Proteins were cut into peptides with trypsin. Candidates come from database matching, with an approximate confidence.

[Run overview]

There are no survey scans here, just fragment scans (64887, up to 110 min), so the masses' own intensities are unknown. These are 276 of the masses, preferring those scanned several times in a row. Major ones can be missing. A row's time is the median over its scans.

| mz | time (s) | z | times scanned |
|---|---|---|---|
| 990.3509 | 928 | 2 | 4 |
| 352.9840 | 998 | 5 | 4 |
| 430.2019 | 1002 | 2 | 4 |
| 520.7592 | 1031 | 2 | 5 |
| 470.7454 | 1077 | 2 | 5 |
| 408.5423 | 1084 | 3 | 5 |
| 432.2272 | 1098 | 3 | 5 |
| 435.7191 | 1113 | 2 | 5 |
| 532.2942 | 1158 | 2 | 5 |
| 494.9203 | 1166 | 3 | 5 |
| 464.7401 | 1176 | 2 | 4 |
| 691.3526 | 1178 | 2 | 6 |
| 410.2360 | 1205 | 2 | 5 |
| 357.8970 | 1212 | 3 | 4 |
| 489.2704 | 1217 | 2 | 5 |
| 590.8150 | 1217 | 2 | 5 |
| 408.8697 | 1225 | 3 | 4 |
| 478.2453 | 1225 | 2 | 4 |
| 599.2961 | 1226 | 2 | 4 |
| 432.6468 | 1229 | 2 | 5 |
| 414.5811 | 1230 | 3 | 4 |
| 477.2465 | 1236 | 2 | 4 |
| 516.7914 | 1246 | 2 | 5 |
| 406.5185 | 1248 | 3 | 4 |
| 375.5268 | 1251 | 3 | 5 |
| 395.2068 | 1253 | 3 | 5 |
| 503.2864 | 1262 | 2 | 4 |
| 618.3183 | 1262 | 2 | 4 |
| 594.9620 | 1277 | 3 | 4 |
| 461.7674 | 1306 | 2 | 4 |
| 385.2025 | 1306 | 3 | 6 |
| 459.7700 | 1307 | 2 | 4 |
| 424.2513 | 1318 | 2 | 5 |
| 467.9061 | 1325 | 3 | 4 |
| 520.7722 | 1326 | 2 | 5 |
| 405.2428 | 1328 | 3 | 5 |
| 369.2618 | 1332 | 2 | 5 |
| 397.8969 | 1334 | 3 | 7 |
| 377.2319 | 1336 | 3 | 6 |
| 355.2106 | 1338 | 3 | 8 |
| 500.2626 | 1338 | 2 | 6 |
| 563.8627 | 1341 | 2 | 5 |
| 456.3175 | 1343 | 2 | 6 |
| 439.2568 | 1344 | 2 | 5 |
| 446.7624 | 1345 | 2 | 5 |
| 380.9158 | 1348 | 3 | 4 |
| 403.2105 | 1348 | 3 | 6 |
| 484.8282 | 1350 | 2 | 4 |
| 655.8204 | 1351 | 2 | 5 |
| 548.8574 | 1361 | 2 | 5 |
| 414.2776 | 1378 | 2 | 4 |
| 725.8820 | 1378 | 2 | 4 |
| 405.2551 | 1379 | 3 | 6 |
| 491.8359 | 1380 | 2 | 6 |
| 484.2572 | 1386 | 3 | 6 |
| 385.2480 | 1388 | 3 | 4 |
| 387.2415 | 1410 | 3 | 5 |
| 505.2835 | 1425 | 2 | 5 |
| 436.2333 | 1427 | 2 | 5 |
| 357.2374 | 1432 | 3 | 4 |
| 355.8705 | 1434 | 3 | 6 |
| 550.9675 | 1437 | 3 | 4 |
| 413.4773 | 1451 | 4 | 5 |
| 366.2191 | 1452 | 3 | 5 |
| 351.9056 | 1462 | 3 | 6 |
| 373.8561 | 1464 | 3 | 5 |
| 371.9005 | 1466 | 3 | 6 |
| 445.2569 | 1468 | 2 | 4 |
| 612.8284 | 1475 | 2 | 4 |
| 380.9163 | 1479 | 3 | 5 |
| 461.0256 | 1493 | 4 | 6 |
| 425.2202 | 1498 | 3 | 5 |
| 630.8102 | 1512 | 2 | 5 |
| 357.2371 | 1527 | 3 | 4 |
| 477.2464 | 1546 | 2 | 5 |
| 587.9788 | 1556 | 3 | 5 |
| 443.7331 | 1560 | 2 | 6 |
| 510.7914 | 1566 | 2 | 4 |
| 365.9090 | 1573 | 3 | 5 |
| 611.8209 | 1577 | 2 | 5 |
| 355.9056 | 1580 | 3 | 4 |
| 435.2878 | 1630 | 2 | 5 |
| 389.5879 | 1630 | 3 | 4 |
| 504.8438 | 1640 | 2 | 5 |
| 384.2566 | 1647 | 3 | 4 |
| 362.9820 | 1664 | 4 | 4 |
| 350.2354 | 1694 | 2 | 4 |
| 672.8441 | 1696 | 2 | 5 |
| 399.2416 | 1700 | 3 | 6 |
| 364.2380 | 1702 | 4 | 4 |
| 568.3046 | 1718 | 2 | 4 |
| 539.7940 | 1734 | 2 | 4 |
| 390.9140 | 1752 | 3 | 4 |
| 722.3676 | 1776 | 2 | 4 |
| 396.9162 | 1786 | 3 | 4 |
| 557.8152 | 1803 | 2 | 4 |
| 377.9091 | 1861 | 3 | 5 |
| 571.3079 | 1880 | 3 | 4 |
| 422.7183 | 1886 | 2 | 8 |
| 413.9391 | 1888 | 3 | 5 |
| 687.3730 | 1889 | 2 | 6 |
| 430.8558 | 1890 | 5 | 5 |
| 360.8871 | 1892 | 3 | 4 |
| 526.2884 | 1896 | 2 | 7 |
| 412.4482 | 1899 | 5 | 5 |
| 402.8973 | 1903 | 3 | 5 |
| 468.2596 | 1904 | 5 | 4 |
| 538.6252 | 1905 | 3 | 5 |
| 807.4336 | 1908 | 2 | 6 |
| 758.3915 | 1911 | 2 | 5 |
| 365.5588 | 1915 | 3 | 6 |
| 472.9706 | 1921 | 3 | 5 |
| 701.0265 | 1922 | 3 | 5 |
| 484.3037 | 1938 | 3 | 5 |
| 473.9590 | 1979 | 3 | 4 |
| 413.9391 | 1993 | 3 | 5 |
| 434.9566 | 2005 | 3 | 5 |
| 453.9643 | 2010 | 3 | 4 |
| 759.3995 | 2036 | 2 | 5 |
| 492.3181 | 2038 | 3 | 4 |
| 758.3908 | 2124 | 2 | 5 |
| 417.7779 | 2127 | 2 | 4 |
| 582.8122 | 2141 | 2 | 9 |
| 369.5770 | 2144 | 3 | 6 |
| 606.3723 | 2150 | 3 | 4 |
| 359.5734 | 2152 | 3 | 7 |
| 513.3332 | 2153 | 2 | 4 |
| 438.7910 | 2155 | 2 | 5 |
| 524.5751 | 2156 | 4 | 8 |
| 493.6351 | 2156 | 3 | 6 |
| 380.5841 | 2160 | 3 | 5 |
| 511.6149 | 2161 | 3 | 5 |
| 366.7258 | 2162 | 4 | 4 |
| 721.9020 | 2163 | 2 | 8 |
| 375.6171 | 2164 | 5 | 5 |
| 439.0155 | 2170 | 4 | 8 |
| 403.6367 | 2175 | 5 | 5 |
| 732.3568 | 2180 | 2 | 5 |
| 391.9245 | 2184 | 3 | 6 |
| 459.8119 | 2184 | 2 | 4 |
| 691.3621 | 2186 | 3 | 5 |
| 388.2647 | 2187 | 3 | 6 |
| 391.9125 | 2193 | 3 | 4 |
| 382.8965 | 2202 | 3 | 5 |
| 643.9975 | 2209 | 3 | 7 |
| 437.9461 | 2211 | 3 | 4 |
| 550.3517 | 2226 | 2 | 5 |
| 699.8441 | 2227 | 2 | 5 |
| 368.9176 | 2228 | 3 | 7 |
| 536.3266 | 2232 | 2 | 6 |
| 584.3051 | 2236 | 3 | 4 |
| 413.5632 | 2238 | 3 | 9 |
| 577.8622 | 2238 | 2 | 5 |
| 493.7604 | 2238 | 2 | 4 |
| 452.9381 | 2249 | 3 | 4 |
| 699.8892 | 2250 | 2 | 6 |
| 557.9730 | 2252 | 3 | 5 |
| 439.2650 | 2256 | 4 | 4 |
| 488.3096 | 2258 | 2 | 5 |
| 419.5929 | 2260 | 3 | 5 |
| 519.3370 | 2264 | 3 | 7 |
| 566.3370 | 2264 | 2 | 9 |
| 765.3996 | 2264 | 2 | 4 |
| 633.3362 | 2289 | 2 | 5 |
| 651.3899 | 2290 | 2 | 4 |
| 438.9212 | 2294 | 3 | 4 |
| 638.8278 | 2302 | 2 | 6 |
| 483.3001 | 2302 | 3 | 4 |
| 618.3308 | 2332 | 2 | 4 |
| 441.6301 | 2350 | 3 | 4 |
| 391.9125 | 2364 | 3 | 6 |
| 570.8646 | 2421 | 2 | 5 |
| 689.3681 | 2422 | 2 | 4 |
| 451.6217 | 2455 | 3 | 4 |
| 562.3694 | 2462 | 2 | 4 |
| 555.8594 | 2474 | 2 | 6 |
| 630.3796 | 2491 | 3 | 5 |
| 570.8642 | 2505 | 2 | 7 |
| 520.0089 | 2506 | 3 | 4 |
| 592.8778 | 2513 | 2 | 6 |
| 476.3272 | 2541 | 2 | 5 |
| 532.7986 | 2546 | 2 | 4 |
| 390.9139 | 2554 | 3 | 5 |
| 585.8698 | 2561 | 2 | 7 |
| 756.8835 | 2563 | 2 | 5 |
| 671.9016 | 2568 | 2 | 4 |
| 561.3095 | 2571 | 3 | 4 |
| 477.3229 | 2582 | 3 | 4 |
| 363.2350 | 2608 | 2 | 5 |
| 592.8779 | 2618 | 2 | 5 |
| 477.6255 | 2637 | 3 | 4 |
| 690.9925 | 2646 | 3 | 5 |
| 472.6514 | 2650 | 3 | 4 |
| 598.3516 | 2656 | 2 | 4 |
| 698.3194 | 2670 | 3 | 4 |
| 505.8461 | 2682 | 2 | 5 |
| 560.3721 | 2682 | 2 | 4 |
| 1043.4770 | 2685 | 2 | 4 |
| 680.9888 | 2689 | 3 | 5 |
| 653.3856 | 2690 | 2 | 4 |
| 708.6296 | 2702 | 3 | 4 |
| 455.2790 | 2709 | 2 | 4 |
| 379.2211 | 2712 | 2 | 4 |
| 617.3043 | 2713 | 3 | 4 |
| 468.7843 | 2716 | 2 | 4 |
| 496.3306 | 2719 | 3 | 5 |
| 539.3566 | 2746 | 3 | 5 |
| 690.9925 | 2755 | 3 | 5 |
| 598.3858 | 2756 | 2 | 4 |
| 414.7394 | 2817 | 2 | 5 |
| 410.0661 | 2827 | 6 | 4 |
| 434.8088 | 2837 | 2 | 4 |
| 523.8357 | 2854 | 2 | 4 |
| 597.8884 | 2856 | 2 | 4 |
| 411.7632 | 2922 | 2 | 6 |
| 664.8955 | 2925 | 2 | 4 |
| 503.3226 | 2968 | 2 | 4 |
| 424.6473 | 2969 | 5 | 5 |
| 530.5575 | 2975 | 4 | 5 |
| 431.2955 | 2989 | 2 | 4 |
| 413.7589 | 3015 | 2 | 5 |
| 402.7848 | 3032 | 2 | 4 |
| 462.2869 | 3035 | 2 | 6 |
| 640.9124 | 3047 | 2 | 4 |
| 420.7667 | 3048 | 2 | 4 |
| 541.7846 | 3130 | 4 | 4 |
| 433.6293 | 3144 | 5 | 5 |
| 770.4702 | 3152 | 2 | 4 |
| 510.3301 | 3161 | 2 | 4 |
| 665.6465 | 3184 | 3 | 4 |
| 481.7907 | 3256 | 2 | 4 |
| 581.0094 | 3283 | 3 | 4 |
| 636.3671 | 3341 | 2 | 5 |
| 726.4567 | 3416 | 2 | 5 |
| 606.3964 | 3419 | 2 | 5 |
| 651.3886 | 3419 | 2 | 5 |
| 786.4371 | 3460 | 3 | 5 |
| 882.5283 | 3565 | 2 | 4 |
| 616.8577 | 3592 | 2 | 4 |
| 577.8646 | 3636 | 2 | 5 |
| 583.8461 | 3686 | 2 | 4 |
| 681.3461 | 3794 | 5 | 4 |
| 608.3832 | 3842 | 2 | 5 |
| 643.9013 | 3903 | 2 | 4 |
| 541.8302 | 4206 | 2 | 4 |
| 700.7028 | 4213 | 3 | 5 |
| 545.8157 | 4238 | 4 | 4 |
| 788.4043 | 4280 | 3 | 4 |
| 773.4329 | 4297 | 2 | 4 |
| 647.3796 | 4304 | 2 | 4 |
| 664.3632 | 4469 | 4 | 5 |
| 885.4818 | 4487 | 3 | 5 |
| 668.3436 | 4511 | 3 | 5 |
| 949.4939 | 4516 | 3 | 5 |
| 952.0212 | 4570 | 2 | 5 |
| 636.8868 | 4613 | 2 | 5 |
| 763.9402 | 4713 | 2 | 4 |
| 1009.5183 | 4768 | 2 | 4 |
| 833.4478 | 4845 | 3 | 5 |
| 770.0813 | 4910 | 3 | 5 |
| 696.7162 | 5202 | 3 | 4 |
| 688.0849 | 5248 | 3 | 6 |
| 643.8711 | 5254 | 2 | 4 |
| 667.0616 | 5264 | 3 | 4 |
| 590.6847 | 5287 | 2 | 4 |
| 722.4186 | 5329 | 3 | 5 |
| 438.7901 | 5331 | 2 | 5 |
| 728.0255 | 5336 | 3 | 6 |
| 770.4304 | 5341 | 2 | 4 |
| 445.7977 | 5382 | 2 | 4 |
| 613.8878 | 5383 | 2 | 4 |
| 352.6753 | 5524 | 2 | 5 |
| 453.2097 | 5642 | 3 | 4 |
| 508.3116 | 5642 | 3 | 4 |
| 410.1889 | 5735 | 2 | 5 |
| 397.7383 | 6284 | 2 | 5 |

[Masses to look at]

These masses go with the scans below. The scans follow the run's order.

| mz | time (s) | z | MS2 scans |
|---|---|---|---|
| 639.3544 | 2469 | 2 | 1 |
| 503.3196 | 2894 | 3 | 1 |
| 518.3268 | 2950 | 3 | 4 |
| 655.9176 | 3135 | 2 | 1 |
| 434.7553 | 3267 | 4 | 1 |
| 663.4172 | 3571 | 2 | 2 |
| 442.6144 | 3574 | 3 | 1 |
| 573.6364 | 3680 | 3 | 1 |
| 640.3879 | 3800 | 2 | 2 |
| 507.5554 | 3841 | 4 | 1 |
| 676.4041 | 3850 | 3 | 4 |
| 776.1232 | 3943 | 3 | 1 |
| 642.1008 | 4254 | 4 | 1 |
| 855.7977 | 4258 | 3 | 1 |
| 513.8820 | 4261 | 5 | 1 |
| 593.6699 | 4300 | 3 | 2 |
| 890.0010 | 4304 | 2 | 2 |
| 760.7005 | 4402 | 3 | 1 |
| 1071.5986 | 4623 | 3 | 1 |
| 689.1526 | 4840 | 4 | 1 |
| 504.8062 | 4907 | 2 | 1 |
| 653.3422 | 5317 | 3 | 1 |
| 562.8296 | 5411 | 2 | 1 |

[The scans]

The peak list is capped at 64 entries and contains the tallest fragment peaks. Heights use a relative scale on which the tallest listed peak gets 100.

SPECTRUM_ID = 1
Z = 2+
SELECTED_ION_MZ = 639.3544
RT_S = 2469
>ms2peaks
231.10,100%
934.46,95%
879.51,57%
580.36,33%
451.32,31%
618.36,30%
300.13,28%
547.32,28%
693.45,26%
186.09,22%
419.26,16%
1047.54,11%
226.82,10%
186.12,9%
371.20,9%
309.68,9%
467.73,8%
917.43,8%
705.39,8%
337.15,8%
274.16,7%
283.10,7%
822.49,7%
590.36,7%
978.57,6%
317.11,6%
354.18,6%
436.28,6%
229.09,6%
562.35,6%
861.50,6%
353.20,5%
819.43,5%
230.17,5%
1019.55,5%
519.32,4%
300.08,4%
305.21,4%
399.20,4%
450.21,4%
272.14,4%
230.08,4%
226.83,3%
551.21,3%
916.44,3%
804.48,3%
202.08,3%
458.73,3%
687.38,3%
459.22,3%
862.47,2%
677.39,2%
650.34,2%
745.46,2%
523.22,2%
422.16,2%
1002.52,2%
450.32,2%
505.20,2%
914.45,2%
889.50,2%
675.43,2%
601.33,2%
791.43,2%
Assignments: y5 (879.51) | y2 (580.36) | y1 (451.32) | b3 (300.13) | y3 (693.45) | b2 (186.09) | a4 (371.20) | b3-NH3 (283.10) | y4 (822.49) | y6 (978.57) | y2-H2O (562.35) | y5-H2O (861.50) | tag ion (305.21) | b4 (399.20) | a3 (272.14) | y4-H2O (804.48) | y3-H2O (675.43)
Peptide matches:
#1 ANNVGELEK[TMTpro] (confidence 99%)

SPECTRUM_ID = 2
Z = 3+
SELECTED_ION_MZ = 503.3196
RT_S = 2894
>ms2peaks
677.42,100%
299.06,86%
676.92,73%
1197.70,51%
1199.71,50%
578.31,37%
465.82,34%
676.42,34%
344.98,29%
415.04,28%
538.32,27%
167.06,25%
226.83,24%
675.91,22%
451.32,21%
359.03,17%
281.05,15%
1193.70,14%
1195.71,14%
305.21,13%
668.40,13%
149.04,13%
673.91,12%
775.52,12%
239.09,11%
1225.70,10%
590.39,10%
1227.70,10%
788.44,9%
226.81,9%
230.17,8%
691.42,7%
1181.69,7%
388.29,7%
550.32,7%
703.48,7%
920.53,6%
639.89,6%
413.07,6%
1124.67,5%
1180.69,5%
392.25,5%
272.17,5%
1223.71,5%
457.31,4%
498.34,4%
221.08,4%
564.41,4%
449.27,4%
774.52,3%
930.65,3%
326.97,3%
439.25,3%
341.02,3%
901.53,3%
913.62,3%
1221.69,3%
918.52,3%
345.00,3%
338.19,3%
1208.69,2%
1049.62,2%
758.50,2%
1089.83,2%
Assignments: b3 (578.31) | y5 2+ (465.82) | y1 (451.32) | tag ion (305.21) | y2-NH3 (590.39) | b5 (788.44) | a3 (550.32) | y3-NH3 (703.48) | b1 (392.25) | y5-NH3 2+ (457.31) | b2 (449.27) | y5 (930.65) | b6 (901.53) | y5-NH3 (913.62)
Peptide matches:
#1 [TMTpro]-SGEPLIRK[TMTpro] (confidence 99%)

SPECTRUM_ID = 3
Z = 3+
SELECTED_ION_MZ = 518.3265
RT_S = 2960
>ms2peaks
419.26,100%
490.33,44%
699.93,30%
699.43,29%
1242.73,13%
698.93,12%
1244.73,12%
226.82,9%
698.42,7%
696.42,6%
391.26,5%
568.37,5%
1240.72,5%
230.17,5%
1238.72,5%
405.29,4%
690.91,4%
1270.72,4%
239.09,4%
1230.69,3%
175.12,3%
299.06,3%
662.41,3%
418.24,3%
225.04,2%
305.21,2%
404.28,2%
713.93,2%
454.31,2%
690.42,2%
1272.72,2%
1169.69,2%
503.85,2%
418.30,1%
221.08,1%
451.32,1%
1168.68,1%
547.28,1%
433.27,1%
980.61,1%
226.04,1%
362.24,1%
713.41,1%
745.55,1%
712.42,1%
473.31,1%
Assignments: b5 2+ (568.37) | y1 (175.12) | y4 (418.24) | tag ion (305.21) | b3 2+ (454.31) | b4 2+ (503.85) | y5 (547.28) | b1 (362.24)
Peptide matches:
#1 [TMTpro]-GIK[TMTpro]VEVSGR (confidence 90%)

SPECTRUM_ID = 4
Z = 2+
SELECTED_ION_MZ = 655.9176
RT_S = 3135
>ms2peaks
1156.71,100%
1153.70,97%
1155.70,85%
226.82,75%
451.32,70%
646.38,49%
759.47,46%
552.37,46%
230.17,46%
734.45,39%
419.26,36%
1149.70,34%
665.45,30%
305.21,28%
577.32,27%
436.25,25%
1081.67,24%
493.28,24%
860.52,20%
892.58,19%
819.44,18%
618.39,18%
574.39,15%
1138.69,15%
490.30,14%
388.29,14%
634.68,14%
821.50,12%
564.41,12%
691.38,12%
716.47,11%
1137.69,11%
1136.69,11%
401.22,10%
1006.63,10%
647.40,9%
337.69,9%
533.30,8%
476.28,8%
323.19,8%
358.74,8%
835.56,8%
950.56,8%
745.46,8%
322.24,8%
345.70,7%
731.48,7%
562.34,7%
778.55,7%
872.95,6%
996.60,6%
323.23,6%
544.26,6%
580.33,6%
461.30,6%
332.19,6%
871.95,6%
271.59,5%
Assignments: y1 (451.32) | b4 (646.38) | b5 (759.47) | y2 (552.37) | b1 (419.26) | y3 (665.45) | tag ion (305.21) | b6 (860.52) | y6 (892.58) | a4 (618.39) | precursor-NH3 2+ (647.40) | b3 (533.30) | b2 (476.28) | y5 (835.56) | a5 (731.48) | y4 (778.55)
Peptide matches:
#1 [TMTpro]-NGGLITK[TMTpro] (confidence 99%)

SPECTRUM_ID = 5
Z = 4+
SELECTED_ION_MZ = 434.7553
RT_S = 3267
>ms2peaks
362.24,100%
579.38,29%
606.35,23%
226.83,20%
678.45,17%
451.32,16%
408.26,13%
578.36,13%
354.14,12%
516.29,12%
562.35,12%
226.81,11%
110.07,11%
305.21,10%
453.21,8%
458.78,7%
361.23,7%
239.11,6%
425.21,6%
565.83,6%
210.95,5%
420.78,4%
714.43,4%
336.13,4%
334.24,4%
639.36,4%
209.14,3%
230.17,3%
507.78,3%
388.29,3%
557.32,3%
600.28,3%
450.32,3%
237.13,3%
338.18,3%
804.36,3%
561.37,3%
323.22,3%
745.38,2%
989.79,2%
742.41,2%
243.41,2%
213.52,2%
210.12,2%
Assignments: b1 (362.24) | y2 (579.38) | b3 (606.35) | y3 (678.45) | y1 (451.32) | y4 2+ (408.26) | a3 (578.36) | internal DTH (354.14) | y6 2+ (516.29) | y2-NH3 (562.35) | immonium H (110.07) | tag ion (305.21) | internal VDTH (453.21) | y5 2+ (458.78) | internal TH (239.11) | y7 2+ (565.83) | internal DTH-H2O (336.13) | a1 (334.24) | y8 2+ (639.36) | internal HV-CO (209.14) | y6-NH3 2+ (507.78) | y7-NH3 2+ (557.32) | internal HV (237.13) | internal THV (338.18) | y2-H2O (561.37)
Peptide matches:
#1 [TMTpro]-GPFVDTHVQK[TMTpro] (confidence 99%)

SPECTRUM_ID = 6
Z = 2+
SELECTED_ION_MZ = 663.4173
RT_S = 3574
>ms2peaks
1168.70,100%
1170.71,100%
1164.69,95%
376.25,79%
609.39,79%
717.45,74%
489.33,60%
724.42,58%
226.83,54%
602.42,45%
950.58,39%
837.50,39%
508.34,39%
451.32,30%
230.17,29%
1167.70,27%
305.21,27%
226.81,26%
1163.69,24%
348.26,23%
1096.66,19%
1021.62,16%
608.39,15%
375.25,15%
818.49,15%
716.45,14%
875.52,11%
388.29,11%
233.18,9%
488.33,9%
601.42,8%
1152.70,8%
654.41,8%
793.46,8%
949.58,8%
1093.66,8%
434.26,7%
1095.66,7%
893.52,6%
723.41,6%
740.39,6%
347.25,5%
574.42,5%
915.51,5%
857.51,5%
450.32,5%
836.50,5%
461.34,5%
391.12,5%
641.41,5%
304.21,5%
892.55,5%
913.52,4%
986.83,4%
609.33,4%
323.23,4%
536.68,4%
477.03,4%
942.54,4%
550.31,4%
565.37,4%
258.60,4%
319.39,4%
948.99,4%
Assignments: b1 (376.25) | y3 (609.39) | b4 (717.45) | b2 (489.33) | y4 (724.42) | b3 (602.42) | y6 (950.58) | y5 (837.50) | y2 (508.34) | y1 (451.32) | tag ion (305.21) | a1 (348.26) | b5 (818.49) | b6 (875.52) | precursor-H2O 2+ (654.41) | a3 (574.42) | b6-H2O (857.51) | a2 (461.34)
Peptide matches:
#1 [TMTpro]-ALLDTGK[TMTpro] (confidence 99%)

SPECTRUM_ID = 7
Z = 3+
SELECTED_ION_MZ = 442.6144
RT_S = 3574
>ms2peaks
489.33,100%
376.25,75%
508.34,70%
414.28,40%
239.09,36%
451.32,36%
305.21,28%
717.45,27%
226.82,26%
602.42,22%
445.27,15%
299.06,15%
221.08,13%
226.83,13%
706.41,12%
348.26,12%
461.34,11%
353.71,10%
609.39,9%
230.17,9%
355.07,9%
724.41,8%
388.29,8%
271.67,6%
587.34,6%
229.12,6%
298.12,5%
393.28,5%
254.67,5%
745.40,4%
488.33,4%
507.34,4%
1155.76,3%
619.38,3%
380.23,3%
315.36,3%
The same neutral mass as scan 6, at another charge and at about the same time. Shared peaks include that scan's b1, b2, b3, b4, y1, y2, y3 and y4.
Assignments: b2 (489.33) | b1 (376.25) | y2 (508.34) | y1 (451.32) | tag ion (305.21) | b4 (717.45) | b3 (602.42) | y4-H2O (706.41) | a1 (348.26) | a2 (461.34) | y4-H2O 2+ (353.71) | y3 (609.39) | y4 (724.41) | internal LD (229.12) | y2 2+ (254.67)
Peptide matches:
#1 [TMTpro]-ALLDTGK[TMTpro] (confidence 99%)

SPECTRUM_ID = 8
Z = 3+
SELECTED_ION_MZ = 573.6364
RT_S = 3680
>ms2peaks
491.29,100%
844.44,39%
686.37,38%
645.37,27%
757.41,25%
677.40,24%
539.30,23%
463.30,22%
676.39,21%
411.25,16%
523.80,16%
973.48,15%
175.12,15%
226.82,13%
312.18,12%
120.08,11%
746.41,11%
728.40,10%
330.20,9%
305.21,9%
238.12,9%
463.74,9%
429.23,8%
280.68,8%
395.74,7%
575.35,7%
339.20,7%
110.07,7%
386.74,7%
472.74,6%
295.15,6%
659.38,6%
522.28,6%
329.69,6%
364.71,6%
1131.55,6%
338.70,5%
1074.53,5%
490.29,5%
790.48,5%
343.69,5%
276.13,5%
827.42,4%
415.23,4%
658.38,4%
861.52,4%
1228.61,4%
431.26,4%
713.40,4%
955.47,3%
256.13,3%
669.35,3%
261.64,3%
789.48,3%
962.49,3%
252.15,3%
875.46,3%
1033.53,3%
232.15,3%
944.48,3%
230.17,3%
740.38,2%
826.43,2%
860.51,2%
Assignments: b1 (491.29) | y7 (844.44) | y5 (686.37) | b3 (645.37) | y6 (757.41) | y4 (539.30) | a1 (463.30) | y3 (411.25) | y8 (973.48) | y1 (175.12) | y2 (312.18) | immonium F (120.08) | b4 (746.41) | b4-H2O (728.40) | tag ion (305.21) | internal PGT-H2O (238.12) | immonium H (110.07) | y2-NH3 (295.15) | y4-NH3 (522.28) | y10 (1131.55) | y9 (1074.53) | y5 2+ (343.69) | internal FQ (276.13) | y7-NH3 (827.42) | y11 (1228.61) | y8-H2O (955.47) | internal PGT (256.13) | y5-NH3 (669.35) | y4-NH3 2+ (261.64) | b6 (962.49) | b5 (875.46) | b7 (1033.53) | b6-H2O (944.48) | y6-NH3 (740.38) | y7-H2O (826.43)
Peptide matches:
#1 [TMTpro]-WPGTESAFQVHR (confidence 99%)

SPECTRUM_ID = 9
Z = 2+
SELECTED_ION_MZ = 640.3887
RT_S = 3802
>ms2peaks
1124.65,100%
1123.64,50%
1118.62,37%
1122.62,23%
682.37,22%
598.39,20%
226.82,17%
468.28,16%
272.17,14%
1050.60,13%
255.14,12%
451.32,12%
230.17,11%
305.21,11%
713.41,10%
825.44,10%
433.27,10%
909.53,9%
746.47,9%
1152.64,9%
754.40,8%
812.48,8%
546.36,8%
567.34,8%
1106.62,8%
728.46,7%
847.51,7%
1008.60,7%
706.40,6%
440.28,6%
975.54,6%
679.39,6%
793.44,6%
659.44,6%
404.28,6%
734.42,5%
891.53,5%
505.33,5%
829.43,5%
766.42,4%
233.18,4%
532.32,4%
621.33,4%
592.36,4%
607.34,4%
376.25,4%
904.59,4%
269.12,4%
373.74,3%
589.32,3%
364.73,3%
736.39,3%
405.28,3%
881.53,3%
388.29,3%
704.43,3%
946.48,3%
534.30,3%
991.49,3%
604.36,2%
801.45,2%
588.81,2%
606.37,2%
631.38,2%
Assignments: y2 (272.17) | y2-NH3 (255.14) | tag ion (305.21) | b1 (433.27) | b5 (909.53) | b4 (746.47) | b2 (546.36) | b4-H2O (728.46) | b6 (1008.60) | b3 (659.44) | y6 (734.42) | b5-H2O (891.53) | y5 (621.33) | a1 (405.28) | y4 (534.30) | precursor-H2O 2+ (631.38)
Peptide matches:
#1 [TMTpro]-QIISYVPR (confidence 99%)

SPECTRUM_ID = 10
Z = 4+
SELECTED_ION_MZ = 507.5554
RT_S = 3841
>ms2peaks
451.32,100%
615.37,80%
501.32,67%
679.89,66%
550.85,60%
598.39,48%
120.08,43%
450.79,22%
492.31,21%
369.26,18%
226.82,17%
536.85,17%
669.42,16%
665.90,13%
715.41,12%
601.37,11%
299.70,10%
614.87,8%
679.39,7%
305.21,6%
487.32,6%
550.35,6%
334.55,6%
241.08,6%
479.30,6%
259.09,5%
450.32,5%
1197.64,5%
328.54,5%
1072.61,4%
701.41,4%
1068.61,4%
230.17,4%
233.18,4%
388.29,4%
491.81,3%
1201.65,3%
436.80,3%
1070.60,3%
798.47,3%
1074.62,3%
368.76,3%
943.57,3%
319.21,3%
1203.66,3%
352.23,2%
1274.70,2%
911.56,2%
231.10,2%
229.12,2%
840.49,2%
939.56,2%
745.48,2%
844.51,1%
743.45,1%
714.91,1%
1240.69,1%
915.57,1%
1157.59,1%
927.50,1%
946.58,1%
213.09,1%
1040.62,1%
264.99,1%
Assignments: y1 (451.32) | b5 2+ (615.37) | b3 2+ (501.32) | b6 2+ (679.89) | b4 2+ (550.85) | y2 (598.39) | immonium F (120.08) | b2 2+ (450.79) | b3-H2O 2+ (492.31) | b1 2+ (369.26) | y3 (669.42) | b7 2+ (715.41) | y2 2+ (299.70) | tag ion (305.21) | internal EE-H2O (241.08) | internal EE (259.09) | y4 (798.47) | internal EE-CO (231.10) | internal VE (229.12) | y5 (927.50)
Peptide matches:
#1 [TMTpro]-K[TMTpro]YTVEEAFK[TMTpro] (confidence 99%)

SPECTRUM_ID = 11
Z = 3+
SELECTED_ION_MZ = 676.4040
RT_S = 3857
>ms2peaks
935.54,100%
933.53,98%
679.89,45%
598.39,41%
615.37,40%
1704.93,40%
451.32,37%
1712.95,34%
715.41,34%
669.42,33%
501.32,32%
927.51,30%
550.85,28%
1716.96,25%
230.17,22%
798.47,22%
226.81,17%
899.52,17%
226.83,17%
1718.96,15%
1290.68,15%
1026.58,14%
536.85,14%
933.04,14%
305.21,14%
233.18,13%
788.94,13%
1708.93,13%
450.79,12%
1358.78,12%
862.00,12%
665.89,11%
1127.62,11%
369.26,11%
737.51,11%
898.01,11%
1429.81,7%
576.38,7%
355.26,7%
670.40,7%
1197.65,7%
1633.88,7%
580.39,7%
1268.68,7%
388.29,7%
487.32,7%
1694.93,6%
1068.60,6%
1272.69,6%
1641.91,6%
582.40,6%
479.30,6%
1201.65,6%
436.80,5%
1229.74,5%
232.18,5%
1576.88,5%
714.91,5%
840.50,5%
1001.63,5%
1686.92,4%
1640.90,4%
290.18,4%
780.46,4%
Same neutral mass as scan 10, at another charge and at about the same time. The peaks in common include scan 10's b5 2+, b6 2+, b7 2+, y1, y2, y3, y4 and y5.
Assignments: b6 2+ (679.89) | y2 (598.39) | b5 2+ (615.37) | y1 (451.32) | b7 2+ (715.41) | y3 (669.42) | b3 2+ (501.32) | y5 (927.51) | b4 2+ (550.85) | y4 (798.47) | y8 (1290.68) | y6 (1026.58) | tag ion (305.21) | b8 2+ (788.94) | b2 2+ (450.79) | b6 (1358.78) | y7 (1127.62) | b1 2+ (369.26) | b1 (737.51) | b7 (1429.81) | precursor-H2O 3+ (670.40) | b5 (1229.74) | b8 (1576.88) | b3 (1001.63) | y4-H2O (780.46)
Peptide matches:
#1 [TMTpro]-K[TMTpro]YTVEEAFK[TMTpro] (confidence 99%)

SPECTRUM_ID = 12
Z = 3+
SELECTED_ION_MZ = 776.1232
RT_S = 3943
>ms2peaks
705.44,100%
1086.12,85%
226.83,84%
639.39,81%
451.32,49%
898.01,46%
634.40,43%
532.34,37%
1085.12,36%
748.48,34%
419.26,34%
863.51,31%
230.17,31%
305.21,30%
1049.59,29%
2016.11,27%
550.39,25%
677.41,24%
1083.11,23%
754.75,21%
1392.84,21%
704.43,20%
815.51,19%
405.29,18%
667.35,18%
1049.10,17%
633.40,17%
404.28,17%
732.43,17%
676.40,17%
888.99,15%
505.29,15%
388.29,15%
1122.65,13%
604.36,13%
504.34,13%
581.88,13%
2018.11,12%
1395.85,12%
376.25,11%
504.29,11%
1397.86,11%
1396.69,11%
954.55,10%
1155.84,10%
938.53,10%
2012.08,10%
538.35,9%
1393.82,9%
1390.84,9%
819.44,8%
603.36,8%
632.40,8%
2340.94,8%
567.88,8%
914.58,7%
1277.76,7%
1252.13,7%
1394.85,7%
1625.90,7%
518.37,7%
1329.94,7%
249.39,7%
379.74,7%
Assignments: b6 2+ (639.39) | y1 (451.32) | y10 2+ (898.01) | b2 (532.34) | b1 (419.26) | y5 (863.51) | tag ion (305.21) | y6 (1049.59) | y2 (550.39) | b7 2+ (732.43) | b10 2+ (888.99) | a2 (504.34) | b5 2+ (581.88) | y11 2+ (954.55) | b11 2+ (938.53) | b6 (1277.76) | y4-H2O 2+ (379.74)
Peptide matches:
#1 [TMTpro]-NLPTK[TMTpro]DWSPEVK[TMTpro] (confidence 99%)

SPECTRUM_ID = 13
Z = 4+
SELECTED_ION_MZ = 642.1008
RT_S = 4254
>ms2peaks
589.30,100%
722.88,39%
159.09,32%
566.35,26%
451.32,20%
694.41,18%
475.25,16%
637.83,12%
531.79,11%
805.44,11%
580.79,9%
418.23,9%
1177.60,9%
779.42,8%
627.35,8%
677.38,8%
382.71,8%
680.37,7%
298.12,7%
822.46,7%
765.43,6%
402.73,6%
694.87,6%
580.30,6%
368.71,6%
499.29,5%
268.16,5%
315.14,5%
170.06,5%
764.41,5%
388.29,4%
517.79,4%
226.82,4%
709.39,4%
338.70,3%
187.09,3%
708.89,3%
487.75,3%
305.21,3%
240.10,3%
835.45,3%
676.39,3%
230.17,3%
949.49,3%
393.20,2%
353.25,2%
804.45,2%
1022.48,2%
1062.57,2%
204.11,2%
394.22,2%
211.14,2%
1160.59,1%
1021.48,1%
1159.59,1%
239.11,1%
Assignments: b8 2+ (589.30) | b11 2+ (722.88) | immonium W (159.09) | y2 (566.35) | y1 (451.32) | y3 (694.41) | b6 2+ (475.25) | b9 2+ (637.83) | b7 2+ (531.79) | y4-NH3 (805.44) | b8-NH3 2+ (580.79) | b5 2+ (418.23) | b8 (1177.60) | b12 2+ (779.42) | b3 (627.35) | y3-NH3 (677.38) | b4 2+ (382.71) | y4 (822.46) | y4-H2O 2+ (402.73) | b8-H2O 2+ (580.30) | b2 (499.29) | internal PLG (268.16) | internal WQ (315.14) | b4 (764.41) | y3-H2O 2+ (338.70) | tag ion (305.21) | b5 (835.45) | y3-H2O (676.39) | b6 (949.49) | b8 3+ (393.20) | y4-H2O (804.45) | b7 (1062.57) | internal PL (211.14) | b8-H2O iso1 (1160.59) | b8-H2O (1159.59)
Peptide matches:
#1 [TMTpro]-GHQHANLDPLGLWQQDK[TMTpro] (confidence 99%)

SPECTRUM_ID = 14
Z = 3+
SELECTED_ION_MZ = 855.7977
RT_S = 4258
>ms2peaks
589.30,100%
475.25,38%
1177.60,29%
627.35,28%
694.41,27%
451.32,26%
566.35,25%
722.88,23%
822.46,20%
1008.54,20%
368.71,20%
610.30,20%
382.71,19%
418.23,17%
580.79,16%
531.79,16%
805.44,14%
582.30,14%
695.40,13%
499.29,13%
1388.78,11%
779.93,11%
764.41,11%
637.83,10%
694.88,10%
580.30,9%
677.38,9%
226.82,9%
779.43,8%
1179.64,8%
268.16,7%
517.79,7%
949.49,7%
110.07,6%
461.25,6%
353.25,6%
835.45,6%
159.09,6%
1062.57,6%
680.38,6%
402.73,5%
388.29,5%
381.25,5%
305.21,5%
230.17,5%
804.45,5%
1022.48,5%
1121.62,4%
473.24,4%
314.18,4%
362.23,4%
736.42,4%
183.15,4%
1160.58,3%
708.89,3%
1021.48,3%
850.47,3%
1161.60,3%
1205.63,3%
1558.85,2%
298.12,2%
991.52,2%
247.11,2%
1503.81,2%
Same neutral mass as scan 13, in a different charge state and at about the same time. Recurring here: that scan's b8 2+, b9 2+, b11 2+, b12 2+, y1, y2, y3 and y4.
Assignments: b8 2+ (589.30) | b6 2+ (475.25) | b8 (1177.60) | b3 (627.35) | y3 (694.41) | y1 (451.32) | y2 (566.35) | b11 2+ (722.88) | y4 (822.46) | y5 (1008.54) | b4 2+ (382.71) | b5 2+ (418.23) | b8-NH3 2+ (580.79) | b7 2+ (531.79) | y4-NH3 (805.44) | b2 (499.29) | y9 (1388.78) | b12 2+ iso1 (779.93) | b4 (764.41) | b9 2+ (637.83) | b8-H2O 2+ (580.30) | y3-NH3 (677.38) | b12 2+ (779.43) | internal PLG (268.16) | b6 (949.49) | immonium H (110.07) | b5 (835.45) | immonium W (159.09) | b7 (1062.57) | y4-H2O 2+ (402.73) | internal PLGL (381.25) | tag ion (305.21) | y4-H2O (804.45) | y6 (1121.62) | b3 2+ (314.18) | b1 (362.23) | a4 (736.42) | b8-NH3 (1160.58) | y5-NH3 (991.52) | y10 (1503.81)
Peptide matches:
#1 [TMTpro]-GHQHANLDPLGLWQQDK[TMTpro] (confidence 99%)

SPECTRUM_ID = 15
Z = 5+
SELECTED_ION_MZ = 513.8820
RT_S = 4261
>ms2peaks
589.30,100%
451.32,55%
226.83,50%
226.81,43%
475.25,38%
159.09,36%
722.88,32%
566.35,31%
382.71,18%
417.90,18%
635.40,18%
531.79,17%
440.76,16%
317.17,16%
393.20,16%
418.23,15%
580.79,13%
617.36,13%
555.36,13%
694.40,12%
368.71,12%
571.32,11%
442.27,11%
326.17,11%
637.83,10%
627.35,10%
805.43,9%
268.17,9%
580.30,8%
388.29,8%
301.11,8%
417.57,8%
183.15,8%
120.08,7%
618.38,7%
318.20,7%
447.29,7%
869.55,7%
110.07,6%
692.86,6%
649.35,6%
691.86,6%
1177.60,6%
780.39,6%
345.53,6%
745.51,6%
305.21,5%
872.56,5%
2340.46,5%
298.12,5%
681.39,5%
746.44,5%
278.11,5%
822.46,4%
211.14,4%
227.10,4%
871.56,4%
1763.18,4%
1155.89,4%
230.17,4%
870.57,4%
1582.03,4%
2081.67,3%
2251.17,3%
The same neutral mass as scan 13, at another charge and at about the same time. Recurring here: scan 13's b8 2+, b8 3+, b9 2+, b11 2+, y1, y2, y3 and y4.
Assignments: b8 2+ (589.30) | y1 (451.32) | b6 2+ (475.25) | immonium W (159.09) | b11 2+ (722.88) | y2 (566.35) | b4 2+ (382.71) | b7 2+ (531.79) | b6 3+ (317.17) | b8 3+ (393.20) | b5 2+ (418.23) | b8-NH3 2+ (580.79) | y3 (694.40) | internal LDP (326.17) | b9 2+ (637.83) | b3 (627.35) | y4-NH3 (805.43) | internal PLG (268.17) | b8-H2O 2+ (580.30) | internal PL-CO (183.15) | immonium H (110.07) | b8 (1177.60) | tag ion (305.21) | y4 (822.46) | internal PL (211.14)
Peptide matches:
#1 [TMTpro]-GHQHANLDPLGLWQQDK[TMTpro] (confidence 98%)

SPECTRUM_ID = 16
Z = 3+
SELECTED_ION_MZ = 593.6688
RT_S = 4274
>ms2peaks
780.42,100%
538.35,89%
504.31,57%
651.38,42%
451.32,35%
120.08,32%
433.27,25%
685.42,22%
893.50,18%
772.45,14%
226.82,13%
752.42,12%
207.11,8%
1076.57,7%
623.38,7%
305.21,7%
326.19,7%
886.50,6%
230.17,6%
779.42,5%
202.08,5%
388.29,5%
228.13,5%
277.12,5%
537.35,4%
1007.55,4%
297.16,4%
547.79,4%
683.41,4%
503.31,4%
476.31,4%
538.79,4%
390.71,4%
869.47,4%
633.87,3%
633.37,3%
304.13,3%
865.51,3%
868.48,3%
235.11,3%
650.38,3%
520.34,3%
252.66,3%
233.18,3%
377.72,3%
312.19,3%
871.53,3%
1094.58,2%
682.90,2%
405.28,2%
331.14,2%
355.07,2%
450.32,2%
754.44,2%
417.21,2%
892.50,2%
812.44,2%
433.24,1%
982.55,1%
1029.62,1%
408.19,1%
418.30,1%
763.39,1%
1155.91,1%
Assignments: b4 (780.42) | y2 (538.35) | b2 (504.31) | b3 (651.38) | y1 (451.32) | immonium F (120.08) | b1 (433.27) | y3 (685.42) | b5 (893.50) | y4 (772.45) | a4 (752.42) | internal SF-CO (207.11) | b7-H2O (1076.57) | a3 (623.38) | tag ion (305.21) | y5 (886.50) | internal NS (202.08) | internal LN (228.13) | internal FE (277.12) | b6 (1007.55) | a2 (476.31) | y5-NH3 (869.47) | b3-H2O (633.37) | a5 (865.51) | y5-H2O (868.48) | internal SF (235.11) | y2-H2O (520.34) | y4-H2O 2+ (377.72) | b7 (1094.58) | a1 (405.28) | y4-H2O (754.44) | y6-NH3 (982.55) | b4-NH3 (763.39)
Peptide matches:
#1 [TMTpro]-QAFELNSFSK[TMTpro] (confidence 99%)

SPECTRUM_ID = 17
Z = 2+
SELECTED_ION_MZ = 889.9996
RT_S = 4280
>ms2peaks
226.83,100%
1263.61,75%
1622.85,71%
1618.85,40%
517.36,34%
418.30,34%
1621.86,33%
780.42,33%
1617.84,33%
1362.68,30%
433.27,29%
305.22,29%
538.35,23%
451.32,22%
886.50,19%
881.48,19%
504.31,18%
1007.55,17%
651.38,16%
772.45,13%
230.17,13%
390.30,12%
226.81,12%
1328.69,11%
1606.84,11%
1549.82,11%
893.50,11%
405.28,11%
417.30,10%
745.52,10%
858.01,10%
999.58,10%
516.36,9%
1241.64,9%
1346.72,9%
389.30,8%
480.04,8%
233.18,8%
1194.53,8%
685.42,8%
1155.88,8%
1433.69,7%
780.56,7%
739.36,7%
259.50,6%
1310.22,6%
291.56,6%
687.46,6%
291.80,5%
Same neutral mass as scan 16, at another charge and at about the same time. The peaks in common include that scan's b4, b5, b6, y1, y2, y3, y4 and y5.
Assignments: b4 (780.42) | b1 (433.27) | tag ion (305.22) | y2 (538.35) | y1 (451.32) | y5 (886.50) | precursor-NH3 2+ (881.48) | b2 (504.31) | b6 (1007.55) | b3 (651.38) | y4 (772.45) | b9 (1328.69) | b5 (893.50) | a1 (405.28) | y6 (999.58) | b8 (1241.64) | y9 (1346.72) | y3 (685.42)
Peptide matches:
#1 [TMTpro]-QAFELNSFSK[TMTpro] (confidence 99%)

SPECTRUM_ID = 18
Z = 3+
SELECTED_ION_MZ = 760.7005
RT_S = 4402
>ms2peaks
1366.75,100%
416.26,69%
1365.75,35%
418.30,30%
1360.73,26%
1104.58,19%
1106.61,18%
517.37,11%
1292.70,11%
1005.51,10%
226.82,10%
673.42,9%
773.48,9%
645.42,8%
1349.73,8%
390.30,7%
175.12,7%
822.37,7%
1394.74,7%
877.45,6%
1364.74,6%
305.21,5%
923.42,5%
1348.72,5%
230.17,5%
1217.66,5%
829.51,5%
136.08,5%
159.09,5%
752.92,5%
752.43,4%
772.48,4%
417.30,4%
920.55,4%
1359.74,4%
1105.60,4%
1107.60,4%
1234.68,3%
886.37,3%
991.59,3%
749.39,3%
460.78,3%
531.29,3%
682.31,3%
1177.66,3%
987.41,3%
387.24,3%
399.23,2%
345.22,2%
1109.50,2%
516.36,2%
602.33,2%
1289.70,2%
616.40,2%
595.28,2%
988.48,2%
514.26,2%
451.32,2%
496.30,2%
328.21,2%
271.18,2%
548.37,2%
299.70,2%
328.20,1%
Assignments: b1 (418.30) | b4 (673.42) | a1 (390.30) | y1 (175.12) | y7-CH4SO (822.37) | tag ion (305.21) | y8-CH4SO (923.42) | b6 (829.51) | immonium Y (136.08) | immonium W (159.09) | b5 (772.48) | b8 (1107.60) | y7 (886.37) | y5 (682.31) | y9-CH4SO (1109.50) | b3 (616.40) | y4 (595.28)
Peptide matches:
#1 [TMTpro]-LPTGVGYDWTGM[Oxidation]SYQER (confidence 99%)
Likely co-fragmented peptide: [TMTpro]-LVQQFADAGIR, charge 2, m/z 761.44; its peaks: y3 (345.22) | y4 (416.26) | b2 (517.37) | y5 (531.29) | y6 (602.33) | b3 (645.42) | y7 (749.39) | b4 (773.48) | y8 (877.45) | b5 (920.55) | b6 (991.59) | y9 (1005.51) | y10 (1104.58) | b7 (1106.61) | b8 (1177.66) | b9 (1234.68)

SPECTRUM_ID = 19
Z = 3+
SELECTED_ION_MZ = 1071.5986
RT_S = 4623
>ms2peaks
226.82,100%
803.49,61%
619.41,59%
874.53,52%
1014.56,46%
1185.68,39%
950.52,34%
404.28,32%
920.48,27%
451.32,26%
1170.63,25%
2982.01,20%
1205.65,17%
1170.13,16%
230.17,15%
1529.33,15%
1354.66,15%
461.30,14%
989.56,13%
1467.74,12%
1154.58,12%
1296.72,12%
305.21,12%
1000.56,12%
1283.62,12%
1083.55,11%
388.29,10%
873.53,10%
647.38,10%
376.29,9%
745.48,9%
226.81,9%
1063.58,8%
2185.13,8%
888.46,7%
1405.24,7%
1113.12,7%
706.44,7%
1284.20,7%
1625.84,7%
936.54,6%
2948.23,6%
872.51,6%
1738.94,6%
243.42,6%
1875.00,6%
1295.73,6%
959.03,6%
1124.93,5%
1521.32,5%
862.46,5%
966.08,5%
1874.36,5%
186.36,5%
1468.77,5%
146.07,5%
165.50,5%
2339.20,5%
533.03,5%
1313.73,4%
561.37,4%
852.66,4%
Assignments: y5 (803.49) | y3 (619.41) | y6 (874.53) | b13 2+ (1014.56) | y9 (1185.68) | b12 2+ (950.52) | b1 (404.28) | b6 (920.48) | y1 (451.32) | b16 2+ iso1 (1170.63) | b17 2+ (1205.65) | b16 2+ (1170.13) | b10 (1354.66) | b2 (461.30) | y7 (989.56) | b11 (1467.74) | b8 (1154.58) | y10-NH3 (1296.72) | tag ion (305.21) | b9 (1283.62) | b7 (1083.55) | y11 2+ (873.53) | b3 (647.38) | a1 (376.29) | y21 2+ (1405.24) | y4 (706.44) | y10-H2O (1295.73) | y10 (1313.73) | internal K[TMTpro]Q (561.37)
Peptide matches:
#1 [TMTpro]-VGWSADYAEALK[TMTpro]QPVDAPSPAK[TMTpro] (confidence 99%)

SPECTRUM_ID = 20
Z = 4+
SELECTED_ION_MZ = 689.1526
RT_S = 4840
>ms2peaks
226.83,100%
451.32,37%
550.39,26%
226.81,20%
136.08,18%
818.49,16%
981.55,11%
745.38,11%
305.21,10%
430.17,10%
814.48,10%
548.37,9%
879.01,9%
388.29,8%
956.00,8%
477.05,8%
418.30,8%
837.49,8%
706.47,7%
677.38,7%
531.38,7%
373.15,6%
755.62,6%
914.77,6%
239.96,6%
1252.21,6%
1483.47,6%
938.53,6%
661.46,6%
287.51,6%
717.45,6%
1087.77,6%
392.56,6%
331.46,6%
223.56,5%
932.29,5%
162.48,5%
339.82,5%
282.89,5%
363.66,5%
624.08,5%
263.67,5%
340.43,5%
Assignments: y1 (451.32) | y2 (550.39) | immonium Y (136.08) | b5 (818.49) | b6 (981.55) | tag ion (305.21) | b9 2+ (814.48) | b10 2+ (879.01) | b1 (418.30) | y10 2+ (837.49) | y4 (706.47) | internal DK[TMTpro]E (677.38) | b2 (531.38) | b4 (717.45)
Peptide matches:
#1 [TMTpro]-IIADTYVDK[TMTpro]EFGSGVVK[TMTpro] (confidence 99%)

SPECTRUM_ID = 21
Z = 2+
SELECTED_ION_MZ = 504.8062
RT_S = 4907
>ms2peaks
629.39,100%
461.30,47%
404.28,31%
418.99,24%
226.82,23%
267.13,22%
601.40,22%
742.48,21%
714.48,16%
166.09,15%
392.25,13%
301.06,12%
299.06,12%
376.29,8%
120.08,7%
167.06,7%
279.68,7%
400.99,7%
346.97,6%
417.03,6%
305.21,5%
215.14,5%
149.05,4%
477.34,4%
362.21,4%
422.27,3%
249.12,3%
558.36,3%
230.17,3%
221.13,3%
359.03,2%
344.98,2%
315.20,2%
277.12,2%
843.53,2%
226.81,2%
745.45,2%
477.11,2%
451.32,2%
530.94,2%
Assignments: b4 (629.39) | b2 (461.30) | b1 (404.28) | y2 (267.13) | a4 (601.40) | b5 (742.48) | a5 (714.48) | y1 (166.09) | a1 (376.29) | immonium F (120.08) | tag ion (305.21) | internal LT (215.14) | y3-H2O (362.21) | y2-H2O (249.12) | b3 (558.36) | b6 (843.53)
Peptide matches:
#1 [TMTpro]-VGPALTF (confidence 99%)

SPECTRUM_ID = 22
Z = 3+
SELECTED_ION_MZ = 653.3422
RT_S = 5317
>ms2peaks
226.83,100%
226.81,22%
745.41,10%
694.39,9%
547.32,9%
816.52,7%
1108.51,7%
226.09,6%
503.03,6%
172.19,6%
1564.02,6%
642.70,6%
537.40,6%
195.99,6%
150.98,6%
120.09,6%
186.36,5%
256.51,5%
Assignments: no ion series assigned
Peptide matches: not identified

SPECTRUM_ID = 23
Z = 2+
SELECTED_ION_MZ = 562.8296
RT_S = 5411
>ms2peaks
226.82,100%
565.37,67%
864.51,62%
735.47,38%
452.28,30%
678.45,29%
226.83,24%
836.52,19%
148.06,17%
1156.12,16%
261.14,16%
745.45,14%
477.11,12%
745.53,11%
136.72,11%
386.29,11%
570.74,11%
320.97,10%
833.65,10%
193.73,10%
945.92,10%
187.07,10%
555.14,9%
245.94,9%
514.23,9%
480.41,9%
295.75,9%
Assignments: b2 (565.37) | b5 (864.51) | b4 (735.47) | b1 (452.28) | b3 (678.45) | a5 (836.52) | y1 (148.06) | y2 (261.14) | internal GE (187.07)
Peptide matches:
#1 [TMTpro]-FLLGELE (confidence 99%)

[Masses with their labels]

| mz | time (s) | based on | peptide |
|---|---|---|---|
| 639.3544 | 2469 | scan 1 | ANNVGELEK[TMTpro] |
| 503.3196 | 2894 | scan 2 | [TMTpro]-SGEPLIRK[TMTpro] |
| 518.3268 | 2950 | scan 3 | [TMTpro]-GIK[TMTpro]VEVSGR |
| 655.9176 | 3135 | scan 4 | [TMTpro]-NGGLITK[TMTpro] |
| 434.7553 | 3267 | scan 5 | [TMTpro]-GPFVDTHVQK[TMTpro] |
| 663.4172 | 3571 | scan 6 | [TMTpro]-ALLDTGK[TMTpro] |
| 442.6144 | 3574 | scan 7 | [TMTpro]-ALLDTGK[TMTpro] |
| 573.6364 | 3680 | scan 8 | [TMTpro]-WPGTESAFQVHR |
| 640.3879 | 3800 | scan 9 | [TMTpro]-QIISYVPR |
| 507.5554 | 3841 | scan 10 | [TMTpro]-K[TMTpro]YTVEEAFK[TMTpro] |
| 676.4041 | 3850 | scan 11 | [TMTpro]-K[TMTpro]YTVEEAFK[TMTpro] |
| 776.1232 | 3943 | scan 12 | [TMTpro]-NLPTK[TMTpro]DWSPEVK[TMTpro] |
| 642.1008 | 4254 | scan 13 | [TMTpro]-GHQHANLDPLGLWQQDK[TMTpro] |
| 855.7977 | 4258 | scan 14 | [TMTpro]-GHQHANLDPLGLWQQDK[TMTpro] |
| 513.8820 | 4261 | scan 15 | [TMTpro]-GHQHANLDPLGLWQQDK[TMTpro] |
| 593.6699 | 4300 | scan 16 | [TMTpro]-QAFELNSFSK[TMTpro] |
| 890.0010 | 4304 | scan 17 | [TMTpro]-QAFELNSFSK[TMTpro] |
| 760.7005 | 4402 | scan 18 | [TMTpro]-LPTGVGYDWTGM[Oxidation]SYQER |
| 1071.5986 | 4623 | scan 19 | [TMTpro]-VGWSADYAEALK[TMTpro]QPVDAPSPAK[TMTpro] |
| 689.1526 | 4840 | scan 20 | [TMTpro]-IIADTYVDK[TMTpro]EFGSGVVK[TMTpro] |
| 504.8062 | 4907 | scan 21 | [TMTpro]-VGPALTF |
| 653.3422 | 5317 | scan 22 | not assigned |
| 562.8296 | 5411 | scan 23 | [TMTpro]-FLLGELE |